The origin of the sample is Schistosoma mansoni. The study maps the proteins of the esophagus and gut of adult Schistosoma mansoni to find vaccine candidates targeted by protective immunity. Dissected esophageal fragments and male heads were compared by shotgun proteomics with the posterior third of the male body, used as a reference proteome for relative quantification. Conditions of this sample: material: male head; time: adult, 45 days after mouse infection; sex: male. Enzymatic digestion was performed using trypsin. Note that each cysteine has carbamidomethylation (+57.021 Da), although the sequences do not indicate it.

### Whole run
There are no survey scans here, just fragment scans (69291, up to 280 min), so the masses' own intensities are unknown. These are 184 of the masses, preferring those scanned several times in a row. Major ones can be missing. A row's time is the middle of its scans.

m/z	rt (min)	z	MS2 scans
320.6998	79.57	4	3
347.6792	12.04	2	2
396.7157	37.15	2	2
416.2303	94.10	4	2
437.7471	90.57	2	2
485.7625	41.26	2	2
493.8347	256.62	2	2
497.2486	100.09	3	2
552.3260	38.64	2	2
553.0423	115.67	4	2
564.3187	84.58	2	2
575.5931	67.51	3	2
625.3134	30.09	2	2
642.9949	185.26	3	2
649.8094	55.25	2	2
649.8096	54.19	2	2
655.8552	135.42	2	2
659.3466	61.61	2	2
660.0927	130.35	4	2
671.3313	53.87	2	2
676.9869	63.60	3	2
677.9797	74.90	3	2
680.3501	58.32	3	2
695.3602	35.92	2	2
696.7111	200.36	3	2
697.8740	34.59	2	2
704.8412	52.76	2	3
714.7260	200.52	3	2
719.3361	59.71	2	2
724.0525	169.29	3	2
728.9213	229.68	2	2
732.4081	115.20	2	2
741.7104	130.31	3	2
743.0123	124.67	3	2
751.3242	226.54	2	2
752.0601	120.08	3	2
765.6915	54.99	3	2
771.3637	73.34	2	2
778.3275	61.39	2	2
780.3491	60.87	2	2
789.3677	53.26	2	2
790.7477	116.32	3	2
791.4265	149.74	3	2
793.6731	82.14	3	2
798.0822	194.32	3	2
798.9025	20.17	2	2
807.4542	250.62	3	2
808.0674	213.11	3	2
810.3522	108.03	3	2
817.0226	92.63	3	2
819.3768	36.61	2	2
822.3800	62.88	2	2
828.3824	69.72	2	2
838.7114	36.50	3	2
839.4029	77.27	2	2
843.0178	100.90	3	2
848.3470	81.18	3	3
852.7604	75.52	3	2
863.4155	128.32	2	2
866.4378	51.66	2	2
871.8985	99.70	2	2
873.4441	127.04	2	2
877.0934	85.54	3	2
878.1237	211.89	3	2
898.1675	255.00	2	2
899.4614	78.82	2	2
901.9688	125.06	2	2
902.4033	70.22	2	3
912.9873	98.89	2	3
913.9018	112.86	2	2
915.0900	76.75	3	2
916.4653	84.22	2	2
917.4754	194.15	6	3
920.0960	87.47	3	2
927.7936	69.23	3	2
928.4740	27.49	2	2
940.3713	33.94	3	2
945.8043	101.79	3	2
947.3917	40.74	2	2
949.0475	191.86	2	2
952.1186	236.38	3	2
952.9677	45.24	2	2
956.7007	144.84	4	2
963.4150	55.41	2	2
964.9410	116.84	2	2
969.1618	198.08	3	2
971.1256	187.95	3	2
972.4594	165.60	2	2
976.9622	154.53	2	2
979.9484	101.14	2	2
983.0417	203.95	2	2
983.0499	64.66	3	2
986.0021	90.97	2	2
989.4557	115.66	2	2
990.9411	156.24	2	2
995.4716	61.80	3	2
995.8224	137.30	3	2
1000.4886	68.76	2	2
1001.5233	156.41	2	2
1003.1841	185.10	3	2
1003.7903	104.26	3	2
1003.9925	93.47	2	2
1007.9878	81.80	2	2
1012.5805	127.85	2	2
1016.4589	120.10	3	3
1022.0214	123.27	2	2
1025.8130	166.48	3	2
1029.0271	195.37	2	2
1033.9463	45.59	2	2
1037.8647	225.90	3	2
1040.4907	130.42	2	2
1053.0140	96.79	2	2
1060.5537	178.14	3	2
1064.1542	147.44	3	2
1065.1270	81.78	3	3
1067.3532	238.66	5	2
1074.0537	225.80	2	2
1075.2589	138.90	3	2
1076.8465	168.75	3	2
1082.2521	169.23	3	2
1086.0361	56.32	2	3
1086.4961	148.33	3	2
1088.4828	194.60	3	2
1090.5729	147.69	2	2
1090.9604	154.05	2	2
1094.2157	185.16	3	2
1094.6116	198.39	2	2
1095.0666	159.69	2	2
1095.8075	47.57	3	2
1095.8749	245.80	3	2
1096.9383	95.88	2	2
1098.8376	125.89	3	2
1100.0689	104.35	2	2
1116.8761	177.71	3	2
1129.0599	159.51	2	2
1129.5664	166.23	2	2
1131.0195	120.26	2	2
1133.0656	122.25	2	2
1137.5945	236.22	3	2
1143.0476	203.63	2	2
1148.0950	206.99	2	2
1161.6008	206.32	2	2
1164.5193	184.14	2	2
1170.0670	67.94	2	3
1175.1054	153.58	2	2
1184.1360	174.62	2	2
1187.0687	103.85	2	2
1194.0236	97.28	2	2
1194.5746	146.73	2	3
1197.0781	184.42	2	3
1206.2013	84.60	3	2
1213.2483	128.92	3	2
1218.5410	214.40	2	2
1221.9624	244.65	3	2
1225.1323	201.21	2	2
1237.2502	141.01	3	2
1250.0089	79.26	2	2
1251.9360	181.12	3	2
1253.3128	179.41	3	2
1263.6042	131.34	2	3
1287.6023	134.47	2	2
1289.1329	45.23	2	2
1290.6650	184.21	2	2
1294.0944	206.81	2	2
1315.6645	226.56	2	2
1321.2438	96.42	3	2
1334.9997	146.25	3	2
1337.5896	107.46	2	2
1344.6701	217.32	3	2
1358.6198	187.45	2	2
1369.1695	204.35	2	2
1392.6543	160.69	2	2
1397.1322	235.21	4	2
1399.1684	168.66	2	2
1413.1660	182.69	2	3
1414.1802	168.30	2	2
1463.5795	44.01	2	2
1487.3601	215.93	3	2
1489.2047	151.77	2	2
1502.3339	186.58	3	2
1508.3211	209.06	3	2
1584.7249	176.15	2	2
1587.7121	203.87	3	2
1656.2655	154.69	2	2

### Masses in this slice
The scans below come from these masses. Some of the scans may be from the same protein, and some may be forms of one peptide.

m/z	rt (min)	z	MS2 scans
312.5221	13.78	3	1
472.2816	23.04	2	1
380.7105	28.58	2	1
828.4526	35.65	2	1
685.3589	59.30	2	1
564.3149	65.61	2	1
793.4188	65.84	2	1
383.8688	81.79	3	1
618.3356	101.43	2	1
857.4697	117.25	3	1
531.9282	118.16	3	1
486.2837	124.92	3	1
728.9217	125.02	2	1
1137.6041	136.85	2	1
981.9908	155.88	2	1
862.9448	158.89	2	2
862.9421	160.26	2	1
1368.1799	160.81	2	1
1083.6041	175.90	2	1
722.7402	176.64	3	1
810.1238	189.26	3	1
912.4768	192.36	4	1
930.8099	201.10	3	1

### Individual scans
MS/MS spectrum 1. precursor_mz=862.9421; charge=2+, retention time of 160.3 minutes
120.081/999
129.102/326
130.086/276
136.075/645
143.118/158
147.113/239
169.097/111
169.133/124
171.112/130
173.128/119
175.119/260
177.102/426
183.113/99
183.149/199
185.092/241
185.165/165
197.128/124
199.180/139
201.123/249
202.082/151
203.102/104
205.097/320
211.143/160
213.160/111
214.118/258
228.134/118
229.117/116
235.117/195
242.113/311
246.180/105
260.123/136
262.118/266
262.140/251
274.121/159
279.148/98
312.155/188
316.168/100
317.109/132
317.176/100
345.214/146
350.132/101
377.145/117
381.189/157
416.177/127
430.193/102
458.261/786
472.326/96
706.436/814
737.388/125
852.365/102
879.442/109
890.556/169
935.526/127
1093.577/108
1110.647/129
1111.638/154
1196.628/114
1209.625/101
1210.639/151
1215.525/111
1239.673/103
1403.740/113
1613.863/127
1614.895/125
Fragment assignments: 147.113 (y1), 246.180 (y2), 935.526 (y8), 1196.628 (y10), 214.118 (b2), 416.177 (b4), 129.102 (y1-H2O), 130.086 (y1-NH3), 120.081 (immonium F)
Candidate peptides:
  VNSDINFSINDFIVK, highly likely, 90%

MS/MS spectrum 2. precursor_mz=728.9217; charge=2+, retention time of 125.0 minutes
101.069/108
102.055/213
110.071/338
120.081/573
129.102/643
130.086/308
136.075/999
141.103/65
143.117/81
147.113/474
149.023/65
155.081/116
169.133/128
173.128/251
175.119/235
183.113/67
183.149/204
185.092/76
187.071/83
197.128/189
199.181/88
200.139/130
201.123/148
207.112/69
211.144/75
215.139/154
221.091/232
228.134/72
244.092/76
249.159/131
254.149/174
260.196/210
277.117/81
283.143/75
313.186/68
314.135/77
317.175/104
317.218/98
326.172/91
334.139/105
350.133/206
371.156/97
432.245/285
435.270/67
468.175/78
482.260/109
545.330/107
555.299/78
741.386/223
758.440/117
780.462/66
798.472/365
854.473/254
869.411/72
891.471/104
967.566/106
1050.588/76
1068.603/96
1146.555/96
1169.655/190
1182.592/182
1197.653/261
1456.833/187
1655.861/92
Fragment assignments: 147.113 (y1), 260.196 (y2), 741.386 (b6), 854.473 (b7), 1068.603 (b9), 1197.653 (b10), 129.102 (y1-H2O), 130.086 (y1-NH3), 1050.588 (b9-H2O), 201.123 (a2), 1169.655 (a10), 1456.833 (p), 102.055 (immonium E)
Candidate peptides:
  IDRLNELITELK, almost certain, 99%

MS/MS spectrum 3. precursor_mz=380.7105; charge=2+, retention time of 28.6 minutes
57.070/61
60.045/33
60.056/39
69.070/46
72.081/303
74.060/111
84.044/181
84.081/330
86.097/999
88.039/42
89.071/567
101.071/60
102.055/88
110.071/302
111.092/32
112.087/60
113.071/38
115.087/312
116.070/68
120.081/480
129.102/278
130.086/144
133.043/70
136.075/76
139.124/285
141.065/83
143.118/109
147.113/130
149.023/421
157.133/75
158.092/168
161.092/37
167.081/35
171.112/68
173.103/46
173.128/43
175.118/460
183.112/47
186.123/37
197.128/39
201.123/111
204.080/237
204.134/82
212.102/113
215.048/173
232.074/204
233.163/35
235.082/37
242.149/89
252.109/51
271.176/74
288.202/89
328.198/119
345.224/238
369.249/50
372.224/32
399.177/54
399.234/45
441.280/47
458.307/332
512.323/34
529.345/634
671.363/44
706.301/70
Fragment assignments: 175.118 (y1), 288.202 (y2), 345.224 (y3), 458.307 (y4), 529.345 (y5), 232.074 (b2), 158.092 (y1-NH3), 271.176 (y2-NH3), 328.198 (y3-NH3), 441.280 (y4-NH3), 512.323 (y5-NH3), 204.080 (a2), 242.149 (ALG internal), 86.097 (immonium L/I), 112.087 (immonium R-NH3), 133.043 (immonium C(cam))
Candidate peptides:
  ACALGLR, almost certain, 99%

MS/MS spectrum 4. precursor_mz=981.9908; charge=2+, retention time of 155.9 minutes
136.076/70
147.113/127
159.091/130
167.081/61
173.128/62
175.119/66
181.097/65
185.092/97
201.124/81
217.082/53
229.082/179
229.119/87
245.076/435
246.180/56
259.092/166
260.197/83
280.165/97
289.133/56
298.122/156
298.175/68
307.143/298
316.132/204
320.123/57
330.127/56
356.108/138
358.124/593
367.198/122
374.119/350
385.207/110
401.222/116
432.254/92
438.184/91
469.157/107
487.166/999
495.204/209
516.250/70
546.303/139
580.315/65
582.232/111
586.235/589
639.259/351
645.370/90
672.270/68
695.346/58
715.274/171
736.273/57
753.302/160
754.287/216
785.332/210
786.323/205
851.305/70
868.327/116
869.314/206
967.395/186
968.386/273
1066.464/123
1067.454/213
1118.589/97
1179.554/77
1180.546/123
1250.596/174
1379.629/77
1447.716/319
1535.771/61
Fragment assignments: 147.113 (y1), 246.180 (y2), 432.254 (y3), 546.303 (y4), 645.370 (y5), 1118.589 (y10), 1447.716 (y13), 316.132 (b3), 516.250 (b5), 298.122 (b3-H2O), 159.091 (immonium W)
Candidate peptides:
  MPSLSPTMSEGSIVNWVK, highly likely, 90%

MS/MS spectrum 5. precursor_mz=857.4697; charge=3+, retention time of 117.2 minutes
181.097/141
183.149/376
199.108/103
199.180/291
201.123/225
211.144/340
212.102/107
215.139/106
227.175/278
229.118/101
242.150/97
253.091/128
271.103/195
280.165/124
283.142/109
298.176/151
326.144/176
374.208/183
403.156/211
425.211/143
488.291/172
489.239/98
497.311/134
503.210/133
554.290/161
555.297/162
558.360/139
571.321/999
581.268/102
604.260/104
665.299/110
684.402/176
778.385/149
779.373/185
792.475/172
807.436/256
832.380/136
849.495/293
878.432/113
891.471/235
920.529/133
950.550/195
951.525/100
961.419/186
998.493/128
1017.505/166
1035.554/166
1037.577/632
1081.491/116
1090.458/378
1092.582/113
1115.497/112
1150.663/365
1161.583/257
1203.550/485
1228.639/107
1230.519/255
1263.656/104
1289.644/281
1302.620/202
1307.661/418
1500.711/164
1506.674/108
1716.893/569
Fragment assignments: 558.360 (y5), 792.475 (y7), 849.495 (y8), 950.550 (y9), 1037.577 (y10), 1150.663 (y11), 227.175 (b2), 807.436 (b7), 920.529 (b8), 1035.554 (b9), 1092.582 (b10), 1307.661 (b12), 1161.583 (b11-H2O), 1289.644 (b12-H2O), 998.493 (b19-NH3++), 199.180 (a2)
Candidate peptides:
  LLLQSHDIDGSQIISTGPHGQLLK, almost certain, 99%

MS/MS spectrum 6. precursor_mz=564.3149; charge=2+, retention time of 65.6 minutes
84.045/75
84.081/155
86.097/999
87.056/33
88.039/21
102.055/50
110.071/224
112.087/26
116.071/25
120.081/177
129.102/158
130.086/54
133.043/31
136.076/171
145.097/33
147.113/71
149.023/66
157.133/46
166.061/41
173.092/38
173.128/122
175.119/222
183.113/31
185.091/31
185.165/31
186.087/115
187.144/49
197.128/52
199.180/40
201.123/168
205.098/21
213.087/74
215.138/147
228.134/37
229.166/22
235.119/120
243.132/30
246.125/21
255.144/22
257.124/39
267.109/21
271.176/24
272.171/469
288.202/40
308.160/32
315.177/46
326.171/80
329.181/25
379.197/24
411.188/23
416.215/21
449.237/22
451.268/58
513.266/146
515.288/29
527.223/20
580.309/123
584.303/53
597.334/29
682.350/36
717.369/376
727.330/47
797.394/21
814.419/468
Fragment assignments: 175.119 (y1), 288.202 (y2), 451.268 (y3), 580.309 (y4), 717.369 (y5), 814.419 (y6), 201.123 (b2), 271.176 (y2-NH3), 797.394 (y6-NH3), 183.113 (b2-H2O), 173.128 (a2), 235.119 (PH internal), 267.109 (HE internal), 527.223 (PHEY internal), 84.045 (immonium E-H2O), 86.097 (immonium L/I), 102.055 (immonium E), 110.071 (immonium H), 112.087 (immonium R-NH3), 136.076 (immonium Y)
Candidate peptides:
  LSIPHEYIR, almost certain, 99%

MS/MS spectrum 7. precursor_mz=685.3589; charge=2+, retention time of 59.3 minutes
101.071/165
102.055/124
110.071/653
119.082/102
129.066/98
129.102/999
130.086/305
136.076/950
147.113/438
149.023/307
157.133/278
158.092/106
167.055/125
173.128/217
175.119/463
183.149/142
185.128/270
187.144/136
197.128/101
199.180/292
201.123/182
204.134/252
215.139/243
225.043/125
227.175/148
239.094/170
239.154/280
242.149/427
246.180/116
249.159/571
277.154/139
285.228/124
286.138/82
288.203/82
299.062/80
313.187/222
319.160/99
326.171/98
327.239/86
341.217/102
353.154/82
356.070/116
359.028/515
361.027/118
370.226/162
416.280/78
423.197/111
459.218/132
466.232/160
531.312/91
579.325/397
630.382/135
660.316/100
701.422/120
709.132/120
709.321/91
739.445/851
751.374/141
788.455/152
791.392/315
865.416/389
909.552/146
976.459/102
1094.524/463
Fragment assignments: 147.113 (y1), 204.134 (y2), 319.160 (y3), 466.232 (y4), 791.392 (y7), 227.175 (b2), 579.325 (b5), 129.102 (y1-H2O), 130.086 (y1-NH3), 199.180 (a2), 326.171 (PID internal), 353.154 (SQH internal), 101.071 (immonium Q), 110.071 (immonium H)
Candidate peptides:
  LISQHPIDFN(deam)GK, almost certain, 98%

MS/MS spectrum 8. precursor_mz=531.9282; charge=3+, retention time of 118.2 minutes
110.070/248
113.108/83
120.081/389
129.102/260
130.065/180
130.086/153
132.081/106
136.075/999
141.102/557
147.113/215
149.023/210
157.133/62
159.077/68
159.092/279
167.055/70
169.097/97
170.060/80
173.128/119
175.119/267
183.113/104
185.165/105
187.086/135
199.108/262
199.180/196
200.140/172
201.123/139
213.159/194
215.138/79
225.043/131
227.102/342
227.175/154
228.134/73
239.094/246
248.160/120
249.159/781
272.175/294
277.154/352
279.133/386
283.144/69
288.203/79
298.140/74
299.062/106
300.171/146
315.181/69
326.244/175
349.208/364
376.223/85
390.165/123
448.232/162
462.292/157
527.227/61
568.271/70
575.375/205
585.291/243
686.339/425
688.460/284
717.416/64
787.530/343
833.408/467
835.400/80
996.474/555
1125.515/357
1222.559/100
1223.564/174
Fragment assignments: 175.119 (y1), 288.203 (y2), 448.232 (y3), 585.291 (y4), 686.339 (y5), 833.408 (y6), 996.474 (y7), 1125.515 (y8), 1222.559 (y9), 300.171 (b2), 568.271 (y4-NH3), 272.175 (a2), 298.140 (APE internal), 390.165 (PEY internal), 110.070 (immonium H), 120.081 (immonium F), 136.075 (immonium Y), 159.092 (immonium W), 1223.564 (y9 M+1)
Candidate peptides:
  IWAPEYFTHCLR via the M+1 peak, highly likely, 95%

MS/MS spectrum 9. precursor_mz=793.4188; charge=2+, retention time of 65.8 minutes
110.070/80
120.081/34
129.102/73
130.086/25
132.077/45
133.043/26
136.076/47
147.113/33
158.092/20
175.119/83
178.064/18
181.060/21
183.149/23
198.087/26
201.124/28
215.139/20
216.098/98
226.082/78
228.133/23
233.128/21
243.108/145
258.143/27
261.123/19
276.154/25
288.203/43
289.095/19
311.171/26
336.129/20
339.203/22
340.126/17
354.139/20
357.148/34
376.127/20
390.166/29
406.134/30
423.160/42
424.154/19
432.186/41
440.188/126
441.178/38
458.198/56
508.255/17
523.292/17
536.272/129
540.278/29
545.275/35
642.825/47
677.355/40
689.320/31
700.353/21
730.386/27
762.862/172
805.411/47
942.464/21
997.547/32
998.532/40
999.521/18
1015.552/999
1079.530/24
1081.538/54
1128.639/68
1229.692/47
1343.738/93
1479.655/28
Fragment assignments: 175.119 (y1), 677.355 (y6), 805.411 (y7), 1015.552 (y9), 1128.639 (y10), 1229.692 (y11), 1343.738 (y12), 243.108 (b2), 357.148 (b3), 458.198 (b4), 158.092 (y1-NH3), 997.547 (y9-H2O), 998.532 (y9-NH3), 226.082 (b2-NH3), 340.126 (b3-NH3), 440.188 (b4-H2O), 441.178 (b4-NH3), 198.087 (NT-H2O internal), 215.139 (TI internal), 216.098 (NT internal), 228.133 (NI internal), 339.203 (PIQ internal), 540.278 (PIQSN internal)
Candidate peptides:
  NQNTIPIQSNITSR, almost certain, 99%

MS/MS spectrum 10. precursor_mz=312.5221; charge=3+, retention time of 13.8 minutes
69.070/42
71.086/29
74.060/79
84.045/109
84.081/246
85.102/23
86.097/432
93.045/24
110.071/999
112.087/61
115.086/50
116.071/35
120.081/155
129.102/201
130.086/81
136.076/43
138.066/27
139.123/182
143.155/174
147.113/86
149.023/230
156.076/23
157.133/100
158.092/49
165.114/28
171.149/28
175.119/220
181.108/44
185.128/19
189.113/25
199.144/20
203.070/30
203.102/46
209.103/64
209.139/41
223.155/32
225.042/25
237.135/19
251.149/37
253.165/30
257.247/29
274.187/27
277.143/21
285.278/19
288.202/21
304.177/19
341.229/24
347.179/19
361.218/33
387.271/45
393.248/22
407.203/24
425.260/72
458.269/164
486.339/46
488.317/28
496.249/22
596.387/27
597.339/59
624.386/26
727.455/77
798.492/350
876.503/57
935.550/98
Fragment assignments: 175.119 (y1), 274.187 (y2), 361.218 (y3), 458.269 (y4), 727.455 (y6), 798.492 (y7), 209.103 (b2), 158.092 (y1-NH3), 597.339 (y5-NH3), 304.177 (b3-H2O), 181.108 (a2), 935.550 (p), 157.133 (AI-CO internal), 185.128 (AI internal), 341.229 (AIR internal), 86.097 (immonium L/I), 110.071 (immonium H), 112.087 (immonium R-NH3)
Candidate peptides:
  HAIRPSVR, almost certain, 99%

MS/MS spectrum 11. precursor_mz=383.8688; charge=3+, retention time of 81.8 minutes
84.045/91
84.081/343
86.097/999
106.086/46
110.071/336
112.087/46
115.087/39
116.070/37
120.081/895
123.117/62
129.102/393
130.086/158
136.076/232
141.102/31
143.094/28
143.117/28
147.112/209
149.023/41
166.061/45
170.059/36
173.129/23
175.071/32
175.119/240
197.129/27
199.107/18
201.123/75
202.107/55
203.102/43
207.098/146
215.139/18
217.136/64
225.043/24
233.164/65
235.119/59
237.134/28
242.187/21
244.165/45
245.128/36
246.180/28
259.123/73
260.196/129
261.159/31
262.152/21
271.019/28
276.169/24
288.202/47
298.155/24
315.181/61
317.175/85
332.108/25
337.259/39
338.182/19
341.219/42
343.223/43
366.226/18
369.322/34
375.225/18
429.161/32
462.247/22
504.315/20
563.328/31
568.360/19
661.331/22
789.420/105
Fragment assignments: 147.112 (y1), 260.196 (y2), 375.225 (y3), 276.169 (b2), 462.247 (b3), 129.102 (y1-H2O), 130.086 (y1-NH3), 242.187 (y2-H2O), 332.108 (TDD internal), 429.161 (PTDD internal), 84.081 (immonium K-NH3), 86.097 (immonium L/I), 120.081 (immonium F)
Candidate peptides:
  FKWPTDDLK, almost certain, 99%

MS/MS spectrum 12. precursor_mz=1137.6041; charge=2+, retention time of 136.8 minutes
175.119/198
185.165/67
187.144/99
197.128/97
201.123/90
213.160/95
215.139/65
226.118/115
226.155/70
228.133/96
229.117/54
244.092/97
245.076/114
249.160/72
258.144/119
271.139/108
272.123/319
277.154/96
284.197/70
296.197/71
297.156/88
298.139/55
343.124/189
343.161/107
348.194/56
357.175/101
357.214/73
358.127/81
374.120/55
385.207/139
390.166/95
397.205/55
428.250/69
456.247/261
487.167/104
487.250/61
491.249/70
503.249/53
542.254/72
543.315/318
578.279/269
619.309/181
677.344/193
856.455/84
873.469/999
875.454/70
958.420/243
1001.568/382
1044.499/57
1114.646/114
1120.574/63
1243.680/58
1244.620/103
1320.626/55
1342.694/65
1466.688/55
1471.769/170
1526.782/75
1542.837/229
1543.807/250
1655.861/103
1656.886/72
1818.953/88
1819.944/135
Fragment assignments: 491.249 (y4), 578.279 (y5), 677.344 (y6), 873.469 (y8), 1001.568 (y9), 1114.646 (y10), 1243.680 (y11), 1471.769 (y13), 1542.837 (y14), 1818.953 (y16), 272.123 (b3), 385.207 (b4), 456.247 (b5), 619.309 (b6), 258.144 (y2-H2O), 856.455 (y8-NH3), 357.214 (a4), 428.250 (a5), 185.165 (VL-CO internal), 197.128 (PV internal), 213.160 (VL internal), 226.155 (KP internal), 244.092 (NE internal), 249.160 (YI-CO internal), 277.154 (YI internal), 284.197 (VLA internal), 296.197 (PVV internal), 348.194 (LAY internal), 357.175 (NEI internal), 1819.944 (y16 M+1)
Candidate peptides:
  GDVLAYIANNEIKPVVSSQEK, almost certain, 99%

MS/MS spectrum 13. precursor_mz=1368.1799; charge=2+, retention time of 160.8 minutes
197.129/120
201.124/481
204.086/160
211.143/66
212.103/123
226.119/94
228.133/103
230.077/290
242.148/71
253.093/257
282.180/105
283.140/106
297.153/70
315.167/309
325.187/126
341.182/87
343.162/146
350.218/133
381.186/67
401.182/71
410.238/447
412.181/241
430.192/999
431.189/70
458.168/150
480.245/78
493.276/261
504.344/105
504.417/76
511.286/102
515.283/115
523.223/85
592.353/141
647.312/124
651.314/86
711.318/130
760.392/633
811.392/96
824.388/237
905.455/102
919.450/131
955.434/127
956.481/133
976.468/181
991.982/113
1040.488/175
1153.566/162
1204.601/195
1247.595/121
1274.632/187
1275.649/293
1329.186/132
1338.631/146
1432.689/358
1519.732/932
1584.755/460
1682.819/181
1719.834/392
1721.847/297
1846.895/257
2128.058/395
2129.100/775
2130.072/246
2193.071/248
Fragment assignments: 523.223 (y4), 711.318 (y6), 824.388 (y7), 1040.488 (y9), 1153.566 (y10), 1338.631 (y12), 1682.819 (y16), 2193.071 (y21), 201.124 (b2), 315.167 (b3), 430.192 (b4), 647.312 (y6-CH4SO), 760.392 (y7-CH4SO), 976.468 (y9-CH4SO), 1274.632 (y12-CH4SO), 1519.732 (y15-CH4SO), 297.153 (b3-H2O), 412.181 (b4-H2O), 282.180 (IPA internal), 343.162 (IND internal), 410.238 (PAIQ internal), 511.286 (PAIQT internal)
Candidate peptides:
  SINDIPAIQTVSSAANLTDITSSNM(ox)R, highly likely, 90%

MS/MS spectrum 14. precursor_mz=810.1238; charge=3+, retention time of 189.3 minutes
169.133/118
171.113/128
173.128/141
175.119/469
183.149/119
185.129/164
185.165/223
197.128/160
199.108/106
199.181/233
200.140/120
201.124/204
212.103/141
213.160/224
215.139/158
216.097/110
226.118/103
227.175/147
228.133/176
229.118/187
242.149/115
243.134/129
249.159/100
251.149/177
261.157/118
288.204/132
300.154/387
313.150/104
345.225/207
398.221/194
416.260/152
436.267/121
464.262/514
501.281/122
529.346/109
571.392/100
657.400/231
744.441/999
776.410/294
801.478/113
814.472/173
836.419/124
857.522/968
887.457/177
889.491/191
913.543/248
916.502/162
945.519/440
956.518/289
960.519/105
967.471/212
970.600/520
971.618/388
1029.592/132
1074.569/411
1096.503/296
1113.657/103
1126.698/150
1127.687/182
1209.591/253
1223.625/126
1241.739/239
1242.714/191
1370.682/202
Fragment assignments: 175.119 (y1), 288.204 (y2), 345.225 (y3), 416.260 (y4), 529.346 (y5), 657.400 (y6), 744.441 (y7), 857.522 (y8), 970.600 (y9), 1126.698 (y11), 1241.739 (y12), 171.113 (b2), 228.133 (b3), 464.262 (b5), 776.410 (b8), 889.491 (b9), 960.519 (b10), 1074.569 (b12), 200.140 (a3), 436.267 (a5), 169.133 (VP-CO internal), 173.128 (LS-CO internal), 185.129 (IA internal), 185.165 (VL-CO internal), 197.128 (VP internal), 199.181 (LL-CO internal), 201.124 (LS internal), 213.160 (VL internal), 216.097 (SQ internal), 227.175 (LL internal), 229.118 (ID internal), 242.149 (QI internal), 313.150 (PSQ internal)
Candidate peptides:
  GLGHVPSQIAGGIDGVLLSQLAGLR, almost certain, 99%

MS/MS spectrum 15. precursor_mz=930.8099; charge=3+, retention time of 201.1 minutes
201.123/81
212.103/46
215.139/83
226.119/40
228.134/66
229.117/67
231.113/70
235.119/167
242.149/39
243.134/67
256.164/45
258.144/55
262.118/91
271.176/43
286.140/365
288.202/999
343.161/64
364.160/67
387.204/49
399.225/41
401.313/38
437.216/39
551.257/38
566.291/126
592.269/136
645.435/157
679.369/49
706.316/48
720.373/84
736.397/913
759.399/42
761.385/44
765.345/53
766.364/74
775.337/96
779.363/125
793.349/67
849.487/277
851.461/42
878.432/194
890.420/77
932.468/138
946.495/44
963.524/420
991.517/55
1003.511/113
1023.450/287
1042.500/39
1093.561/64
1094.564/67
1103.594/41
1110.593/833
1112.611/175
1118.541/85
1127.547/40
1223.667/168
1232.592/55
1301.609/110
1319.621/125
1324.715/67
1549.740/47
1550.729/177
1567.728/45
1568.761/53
Fragment assignments: 288.202 (y2), 566.291 (y4), 679.369 (y5), 736.397 (y6), 849.487 (y7), 963.524 (y8), 1110.593 (y9), 1223.667 (y10), 1324.715 (y11), 286.140 (b3), 399.225 (b4), 761.385 (b7), 890.420 (b8), 1003.511 (b9), 1118.541 (b10), 1232.592 (b12), 1319.621 (b13), 1567.728 (b15), 271.176 (y2-NH3), 946.495 (y8-NH3), 1093.561 (y9-NH3), 437.216 (b8-NH3++), 551.257 (b10-NH3++), 1301.609 (b13-H2O), 1549.740 (b15-H2O), 1550.729 (b15-NH3), 258.144 (a3), 201.123 (LD-CO internal), 215.139 (TI internal), 226.119 (QP internal), 228.134 (NL internal), 229.117 (LD internal), 235.119 (PH internal), 242.149 (LQ internal), 243.134 (EL internal), 262.118 (FN internal), 343.161 (LDGG internal), 364.160 (PHE internal), 592.269 (PHELD internal), 1094.564 (y9-NH3 M+1)
Candidate peptides:
  DGLLQPHELDGGSFTIFNLGIYDIR, almost certain, 99%

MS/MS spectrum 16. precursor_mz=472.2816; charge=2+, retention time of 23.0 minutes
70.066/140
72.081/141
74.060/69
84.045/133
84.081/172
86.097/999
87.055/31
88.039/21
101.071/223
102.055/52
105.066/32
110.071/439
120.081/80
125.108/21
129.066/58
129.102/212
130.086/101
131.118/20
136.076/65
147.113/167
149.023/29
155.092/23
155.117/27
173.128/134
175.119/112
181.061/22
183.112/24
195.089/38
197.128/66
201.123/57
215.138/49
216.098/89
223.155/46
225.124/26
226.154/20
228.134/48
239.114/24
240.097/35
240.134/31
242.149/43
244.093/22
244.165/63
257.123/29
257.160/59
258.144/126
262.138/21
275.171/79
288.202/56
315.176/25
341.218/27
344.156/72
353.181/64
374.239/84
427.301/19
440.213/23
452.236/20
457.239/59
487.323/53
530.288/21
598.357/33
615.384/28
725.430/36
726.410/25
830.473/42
Fragment assignments: 147.113 (y1), 275.171 (y2), 374.239 (y3), 487.323 (y4), 244.165 (y4++), 615.384 (y5), 830.473 (y7), 201.123 (b2), 457.239 (b4), 129.102 (y1-H2O), 130.086 (y1-NH3), 257.160 (y2-H2O), 258.144 (y2-NH3), 598.357 (y5-NH3), 726.410 (y6-NH3), 183.112 (b2-H2O), 440.213 (b4-NH3), 173.128 (a2), 216.098 (SQ internal), 228.134 (VQ internal), 242.149 (QL internal), 257.123 (QQ internal), 341.218 (QLV internal), 344.156 (SQQ internal), 72.081 (immonium V), 84.045 (immonium Q-NH3), 84.081 (immonium K-NH3), 86.097 (immonium L/I), 101.071 (immonium Q)
Candidate peptides:
  LSQQLVQK, almost certain, 99%

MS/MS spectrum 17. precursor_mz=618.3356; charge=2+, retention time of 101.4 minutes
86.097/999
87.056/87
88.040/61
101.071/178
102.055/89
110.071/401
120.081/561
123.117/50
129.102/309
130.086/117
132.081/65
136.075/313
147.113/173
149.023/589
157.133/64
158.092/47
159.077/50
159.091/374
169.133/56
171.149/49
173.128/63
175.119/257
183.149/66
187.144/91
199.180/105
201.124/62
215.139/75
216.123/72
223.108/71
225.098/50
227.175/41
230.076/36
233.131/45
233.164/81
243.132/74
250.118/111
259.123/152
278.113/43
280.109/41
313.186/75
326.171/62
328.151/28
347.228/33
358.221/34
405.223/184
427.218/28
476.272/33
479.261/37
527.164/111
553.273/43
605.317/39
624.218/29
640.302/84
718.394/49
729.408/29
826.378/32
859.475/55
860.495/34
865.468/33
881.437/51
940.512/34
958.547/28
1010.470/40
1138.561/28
Fragment assignments: 175.119 (y1), 859.475 (y8), 958.547 (y9), 278.113 (b2), 158.092 (y1-NH3), 87.056 (a1), 250.118 (a2), 86.097 (immonium L/I), 136.075 (immonium Y), 159.091 (immonium W)
Candidate peptides:
  NYVAATAWALR, about even, 40%

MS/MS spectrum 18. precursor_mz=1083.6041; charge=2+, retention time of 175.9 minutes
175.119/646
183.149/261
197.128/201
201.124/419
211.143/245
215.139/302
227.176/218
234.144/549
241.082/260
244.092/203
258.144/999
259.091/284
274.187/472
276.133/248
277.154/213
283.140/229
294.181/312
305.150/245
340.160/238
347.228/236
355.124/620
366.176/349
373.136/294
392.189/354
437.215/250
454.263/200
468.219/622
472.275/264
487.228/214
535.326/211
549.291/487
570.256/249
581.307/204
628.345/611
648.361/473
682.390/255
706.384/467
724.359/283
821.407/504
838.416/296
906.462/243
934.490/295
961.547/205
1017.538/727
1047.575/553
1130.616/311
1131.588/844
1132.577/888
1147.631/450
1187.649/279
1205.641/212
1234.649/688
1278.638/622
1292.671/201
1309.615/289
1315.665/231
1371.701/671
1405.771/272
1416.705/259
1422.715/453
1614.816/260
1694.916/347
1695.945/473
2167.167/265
Fragment assignments: 234.144 (y2), 347.228 (y3), 549.291 (y5), 648.361 (y6), 961.547 (y9), 1147.631 (y11), 1234.649 (y12), 1371.701 (y13), 1694.916 (y16), 258.144 (b3), 472.275 (b5), 1205.641 (b12), 1292.671 (b13), 1405.771 (b14), 1130.616 (y11-NH3), 454.263 (b5-H2O), 1187.649 (b12-H2O)
Candidate peptides:
  SGLLTPILHSADSLIVSDISK, almost certain, 99%

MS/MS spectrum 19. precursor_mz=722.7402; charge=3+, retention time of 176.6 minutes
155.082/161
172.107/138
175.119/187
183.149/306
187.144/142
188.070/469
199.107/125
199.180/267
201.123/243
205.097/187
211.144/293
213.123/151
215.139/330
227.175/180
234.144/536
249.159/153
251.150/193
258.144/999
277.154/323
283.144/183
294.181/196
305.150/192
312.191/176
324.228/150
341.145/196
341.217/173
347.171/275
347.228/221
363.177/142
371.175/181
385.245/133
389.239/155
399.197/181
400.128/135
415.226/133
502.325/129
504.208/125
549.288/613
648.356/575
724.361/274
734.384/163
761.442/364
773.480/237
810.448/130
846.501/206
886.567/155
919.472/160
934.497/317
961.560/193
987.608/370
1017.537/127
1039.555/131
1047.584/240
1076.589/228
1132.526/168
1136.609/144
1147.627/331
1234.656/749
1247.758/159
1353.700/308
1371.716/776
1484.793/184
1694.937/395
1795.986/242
Same neutral mass as scan 18, at another charge. The peaks in common include that scan's y3, y5, y6, y9, y11, y12, y13 and y16.
Fragment assignments: 234.144 (y2), 347.228 (y3), 549.288 (y5), 648.356 (y6), 761.442 (y7), 961.560 (y9), 1076.589 (y10), 1147.627 (y11), 1234.656 (y12), 1371.716 (y13), 1484.793 (y14), 1694.937 (y16), 1795.986 (y17), 258.144 (b3), 1353.700 (y13-H2O), 734.384 (y14-NH3++), 183.149 (PI-CO internal), 187.144 (LT-CO internal), 199.107 (TP internal), 199.180 (LL-CO internal), 201.123 (SL internal), 211.144 (PI internal), 215.139 (LT internal), 227.175 (LL internal), 251.150 (LH internal), 294.181 (LTP-H2O internal), 312.191 (LTP internal), 324.228 (PIL internal), 385.245 (GLLT internal)
Candidate peptides:
  SGLLTPILHSADSLIVSDISK, almost certain, 99%

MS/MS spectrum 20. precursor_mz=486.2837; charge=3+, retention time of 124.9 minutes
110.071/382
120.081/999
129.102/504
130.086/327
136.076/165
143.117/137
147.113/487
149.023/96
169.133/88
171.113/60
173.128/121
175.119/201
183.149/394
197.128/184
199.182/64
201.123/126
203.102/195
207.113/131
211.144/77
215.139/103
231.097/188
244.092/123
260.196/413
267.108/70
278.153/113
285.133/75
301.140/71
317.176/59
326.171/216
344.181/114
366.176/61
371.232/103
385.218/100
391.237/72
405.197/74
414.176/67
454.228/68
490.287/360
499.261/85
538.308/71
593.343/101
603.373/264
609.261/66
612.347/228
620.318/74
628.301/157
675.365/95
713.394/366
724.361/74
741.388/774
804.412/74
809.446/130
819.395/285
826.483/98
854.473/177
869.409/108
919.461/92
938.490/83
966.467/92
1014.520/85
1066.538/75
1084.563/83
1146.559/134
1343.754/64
Same neutral mass as scan 2, at another charge and at about the same time. The peaks in common include that scan's b6, b7, y1 and y2.
Fragment assignments: 147.113 (y1), 260.196 (y2), 490.287 (y4), 603.373 (y5), 1343.754 (y11), 385.218 (b3), 612.347 (b5), 741.388 (b6), 854.473 (b7), 129.102 (y1-H2O), 130.086 (y1-NH3), 371.232 (y3-H2O), 724.361 (b6-NH3), 201.123 (a2), 713.394 (a6), 826.483 (a7), 326.171 (ITE-H2O internal), 344.181 (ITE internal), 499.261 (DRLN internal)
Candidate peptides:
  IDRLNELITELK, almost certain, 99%
Probably co-isolated: VPIDQVEHFLMK (3+, m/z 485.93): 197.128 (b2), 278.153 (y2), 391.237 (y3), 538.308 (y4), 675.365 (y5), 804.412 (y6), 1146.559 (y9)

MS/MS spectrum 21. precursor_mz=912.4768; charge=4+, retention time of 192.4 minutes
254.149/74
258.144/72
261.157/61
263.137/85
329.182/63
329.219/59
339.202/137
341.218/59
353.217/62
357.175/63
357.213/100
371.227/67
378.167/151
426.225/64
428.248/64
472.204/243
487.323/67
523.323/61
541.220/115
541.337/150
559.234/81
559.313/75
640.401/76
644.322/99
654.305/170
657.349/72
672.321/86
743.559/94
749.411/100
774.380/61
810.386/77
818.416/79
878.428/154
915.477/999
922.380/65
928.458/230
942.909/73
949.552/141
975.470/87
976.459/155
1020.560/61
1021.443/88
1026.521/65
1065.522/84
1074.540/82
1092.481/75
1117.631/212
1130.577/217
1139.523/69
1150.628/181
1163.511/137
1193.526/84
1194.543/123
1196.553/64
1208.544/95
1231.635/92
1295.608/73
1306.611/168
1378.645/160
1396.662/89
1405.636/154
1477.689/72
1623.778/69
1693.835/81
Fragment assignments: 559.313 (y5), 818.416 (y8), 915.477 (y9), 1130.577 (y11), 357.213 (b4), 541.337 (b6), 640.401 (b7), 1026.521 (y10-NH3), 339.202 (b4-H2O), 523.323 (b6-H2O), 1693.835 (b34-NH3++), 329.219 (a4), 258.144 (GSL internal), 329.182 (LSQ internal), 357.175 (QEV internal), 371.227 (GSLI internal), 472.204 (PSTAD internal), 559.234 (PSTADS internal)
Candidate peptides:
  VGSLIAVLATPDEHWQEVAASAASLSQPSTADSIPK, about even, 60%

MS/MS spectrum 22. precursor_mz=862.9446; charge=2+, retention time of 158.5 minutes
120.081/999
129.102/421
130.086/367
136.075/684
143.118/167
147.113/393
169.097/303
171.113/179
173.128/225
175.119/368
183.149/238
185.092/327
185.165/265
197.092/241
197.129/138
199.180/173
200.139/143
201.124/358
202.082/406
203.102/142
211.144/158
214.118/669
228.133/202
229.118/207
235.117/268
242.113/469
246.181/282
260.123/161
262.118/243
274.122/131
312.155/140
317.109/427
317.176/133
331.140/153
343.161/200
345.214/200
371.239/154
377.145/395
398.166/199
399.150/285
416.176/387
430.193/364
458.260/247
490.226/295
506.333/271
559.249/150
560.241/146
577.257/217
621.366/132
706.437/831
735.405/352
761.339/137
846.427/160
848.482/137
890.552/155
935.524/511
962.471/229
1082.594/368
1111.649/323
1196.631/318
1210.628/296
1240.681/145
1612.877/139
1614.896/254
Same precursor as scan 1, but 2 min earlier. Recurring here: scan 1's b2, b4, y1, y2, y8 and y10.
Fragment assignments: 147.113 (y1), 246.181 (y2), 506.333 (y4), 621.366 (y5), 735.405 (y6), 848.482 (y7), 935.524 (y8), 1082.594 (y9), 1196.631 (y10), 214.118 (b2), 416.176 (b4), 129.102 (y1-H2O), 130.086 (y1-NH3), 197.092 (b2-NH3), 398.166 (b4-H2O), 399.150 (b4-NH3), 317.109 (NSD internal), 343.161 (DIN internal), 377.145 (NDF internal), 430.193 (NSDI internal), 490.226 (DINF internal), 120.081 (immonium F)
Candidate peptides:
  VNSDINFSINDFIVK, almost certain, 99%

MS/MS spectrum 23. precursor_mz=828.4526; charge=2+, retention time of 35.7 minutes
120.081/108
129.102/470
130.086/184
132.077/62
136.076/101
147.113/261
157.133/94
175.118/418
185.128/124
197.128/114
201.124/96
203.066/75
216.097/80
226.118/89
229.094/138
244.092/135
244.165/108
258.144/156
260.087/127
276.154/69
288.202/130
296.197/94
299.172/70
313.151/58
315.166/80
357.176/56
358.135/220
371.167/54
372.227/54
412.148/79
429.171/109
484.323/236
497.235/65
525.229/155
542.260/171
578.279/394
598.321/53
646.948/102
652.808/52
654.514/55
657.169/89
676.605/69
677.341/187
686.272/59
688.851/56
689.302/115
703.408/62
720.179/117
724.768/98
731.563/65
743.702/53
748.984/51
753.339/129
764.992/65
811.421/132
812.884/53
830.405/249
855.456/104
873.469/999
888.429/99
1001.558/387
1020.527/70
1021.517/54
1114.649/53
Relative to scan 12, this peptide measures about 618.30 Da lighter. Shared peaks include scan 12's y5, y6, y8, y9 and y10.
Fragment assignments: 147.113 (y1), 276.154 (y2), 578.279 (y5), 677.341 (y6), 873.469 (y8), 1001.558 (y9), 1114.649 (y10), 185.128 (b2), 299.172 (b3), 542.260 (b5), 129.102 (y1-H2O), 130.086 (y1-NH3), 258.144 (y2-H2O), 855.456 (y8-H2O), 525.229 (b5-NH3), 157.133 (a2), 296.197 (PVV internal), 357.176 (NEI internal), 358.135 (NNE internal), 429.171 (ANNE internal), 598.321 (PVVSSQ internal)
Candidate peptides:
  IANNEIKPVVSSQEK, almost certain, 99%

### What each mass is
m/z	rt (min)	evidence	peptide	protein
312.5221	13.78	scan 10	HAIRPSVR	TIR domain-containing protein (A0A5K4F3K7)
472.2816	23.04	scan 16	LSQQLVQK	Dihydrolipoamide acetyltransferase component of pyruvate dehydrogenase complex (A0A3Q0KH03)
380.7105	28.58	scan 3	ACALGLR	Dihydrolipoamide acetyltransferase component of pyruvate dehydrogenase complex (A0A3Q0KH03)
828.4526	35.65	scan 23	IANNEIKPVVSSQEK	Dihydrolipoamide acetyltransferase component of pyruvate dehydrogenase complex (A0A3Q0KH03)
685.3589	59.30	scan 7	LISQHPIDFN(deam)GK	TIR domain-containing protein (A0A5K4F3K7)
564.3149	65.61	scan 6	LSIPHEYIR	Dihydrolipoamide acetyltransferase component of pyruvate dehydrogenase complex (A0A3Q0KH03)
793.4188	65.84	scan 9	NQNTIPIQSNITSR	TIR domain-containing protein (A0A5K4F3K7)
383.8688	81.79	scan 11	FKWPTDDLK	PPM-type phosphatase domain-containing protein (A0A3Q0KTL5)
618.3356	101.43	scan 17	NYVAATAWALR (only a guess)	PPM-type phosphatase domain-containing protein (A0A3Q0KTL5), if the peptide is right
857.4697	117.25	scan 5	LLLQSHDIDGSQIISTGPHGQLLK	Dihydrolipoamide acetyltransferase component of pyruvate dehydrogenase complex (A0A3Q0KH03)
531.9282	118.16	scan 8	IWAPEYFTHCLR via the M+1 peak	TIR domain-containing protein (A0A5K4F3K7)
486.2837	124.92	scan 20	IDRLNELITELK	Dihydrolipoamide acetyltransferase component of pyruvate dehydrogenase complex (A0A3Q0KH03)
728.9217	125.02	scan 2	IDRLNELITELK	Dihydrolipoamide acetyltransferase component of pyruvate dehydrogenase complex (A0A3Q0KH03)
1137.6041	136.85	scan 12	GDVLAYIANNEIKPVVSSQEK	Dihydrolipoamide acetyltransferase component of pyruvate dehydrogenase complex (A0A3Q0KH03)
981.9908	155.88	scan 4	MPSLSPTMSEGSIVNWVK	Dihydrolipoamide acetyltransferase component of pyruvate dehydrogenase complex (A0A3Q0KH03)
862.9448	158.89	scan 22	VNSDINFSINDFIVK	Dihydrolipoamide acetyltransferase component of pyruvate dehydrogenase complex (A0A3Q0KH03)
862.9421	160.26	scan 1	VNSDINFSINDFIVK	Dihydrolipoamide acetyltransferase component of pyruvate dehydrogenase complex (A0A3Q0KH03)
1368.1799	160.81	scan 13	SINDIPAIQTVSSAANLTDITSSNM(ox)R	Dihydrolipoamide acetyltransferase component of pyruvate dehydrogenase complex (A0A3Q0KH03)
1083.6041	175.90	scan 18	SGLLTPILHSADSLIVSDISK	Dihydrolipoamide acetyltransferase component of pyruvate dehydrogenase complex (A0A3Q0KH03)
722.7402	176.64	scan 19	SGLLTPILHSADSLIVSDISK	Dihydrolipoamide acetyltransferase component of pyruvate dehydrogenase complex (A0A3Q0KH03)
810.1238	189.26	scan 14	GLGHVPSQIAGGIDGVLLSQLAGLR	TIR domain-containing protein (A0A5K4F3K7)
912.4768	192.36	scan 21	VGSLIAVLATPDEHWQEVAASAASLSQPSTADSIPK (uncertain)	Dihydrolipoamide acetyltransferase component of pyruvate dehydrogenase complex (A0A3Q0KH03), if the peptide is right
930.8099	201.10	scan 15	DGLLQPHELDGGSFTIFNLGIYDIR	Dihydrolipoamide acetyltransferase component of pyruvate dehydrogenase complex (A0A3Q0KH03)

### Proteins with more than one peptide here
- Scans 1, 2, 3, 4, 5, 6, 12, 13, 15, 16, 18, 19, 20, 22 and 23: 12 peptides of Dihydrolipoamide acetyltransferase component of pyruvate dehydrogenase complex (A0A3Q0KH03). These scans cover residues 31-48, 154-224, 236-244, 249-282, 314-342 and 345-369 of its 483 residues. Scan 21 may belong here too.
- Scans 7, 8, 9, 10 and 14: 5 peptides of TIR domain-containing protein (A0A5K4F3K7). These scans cover residues 173-184, 287-300, 309-316 and 331-367 of its 420 residues.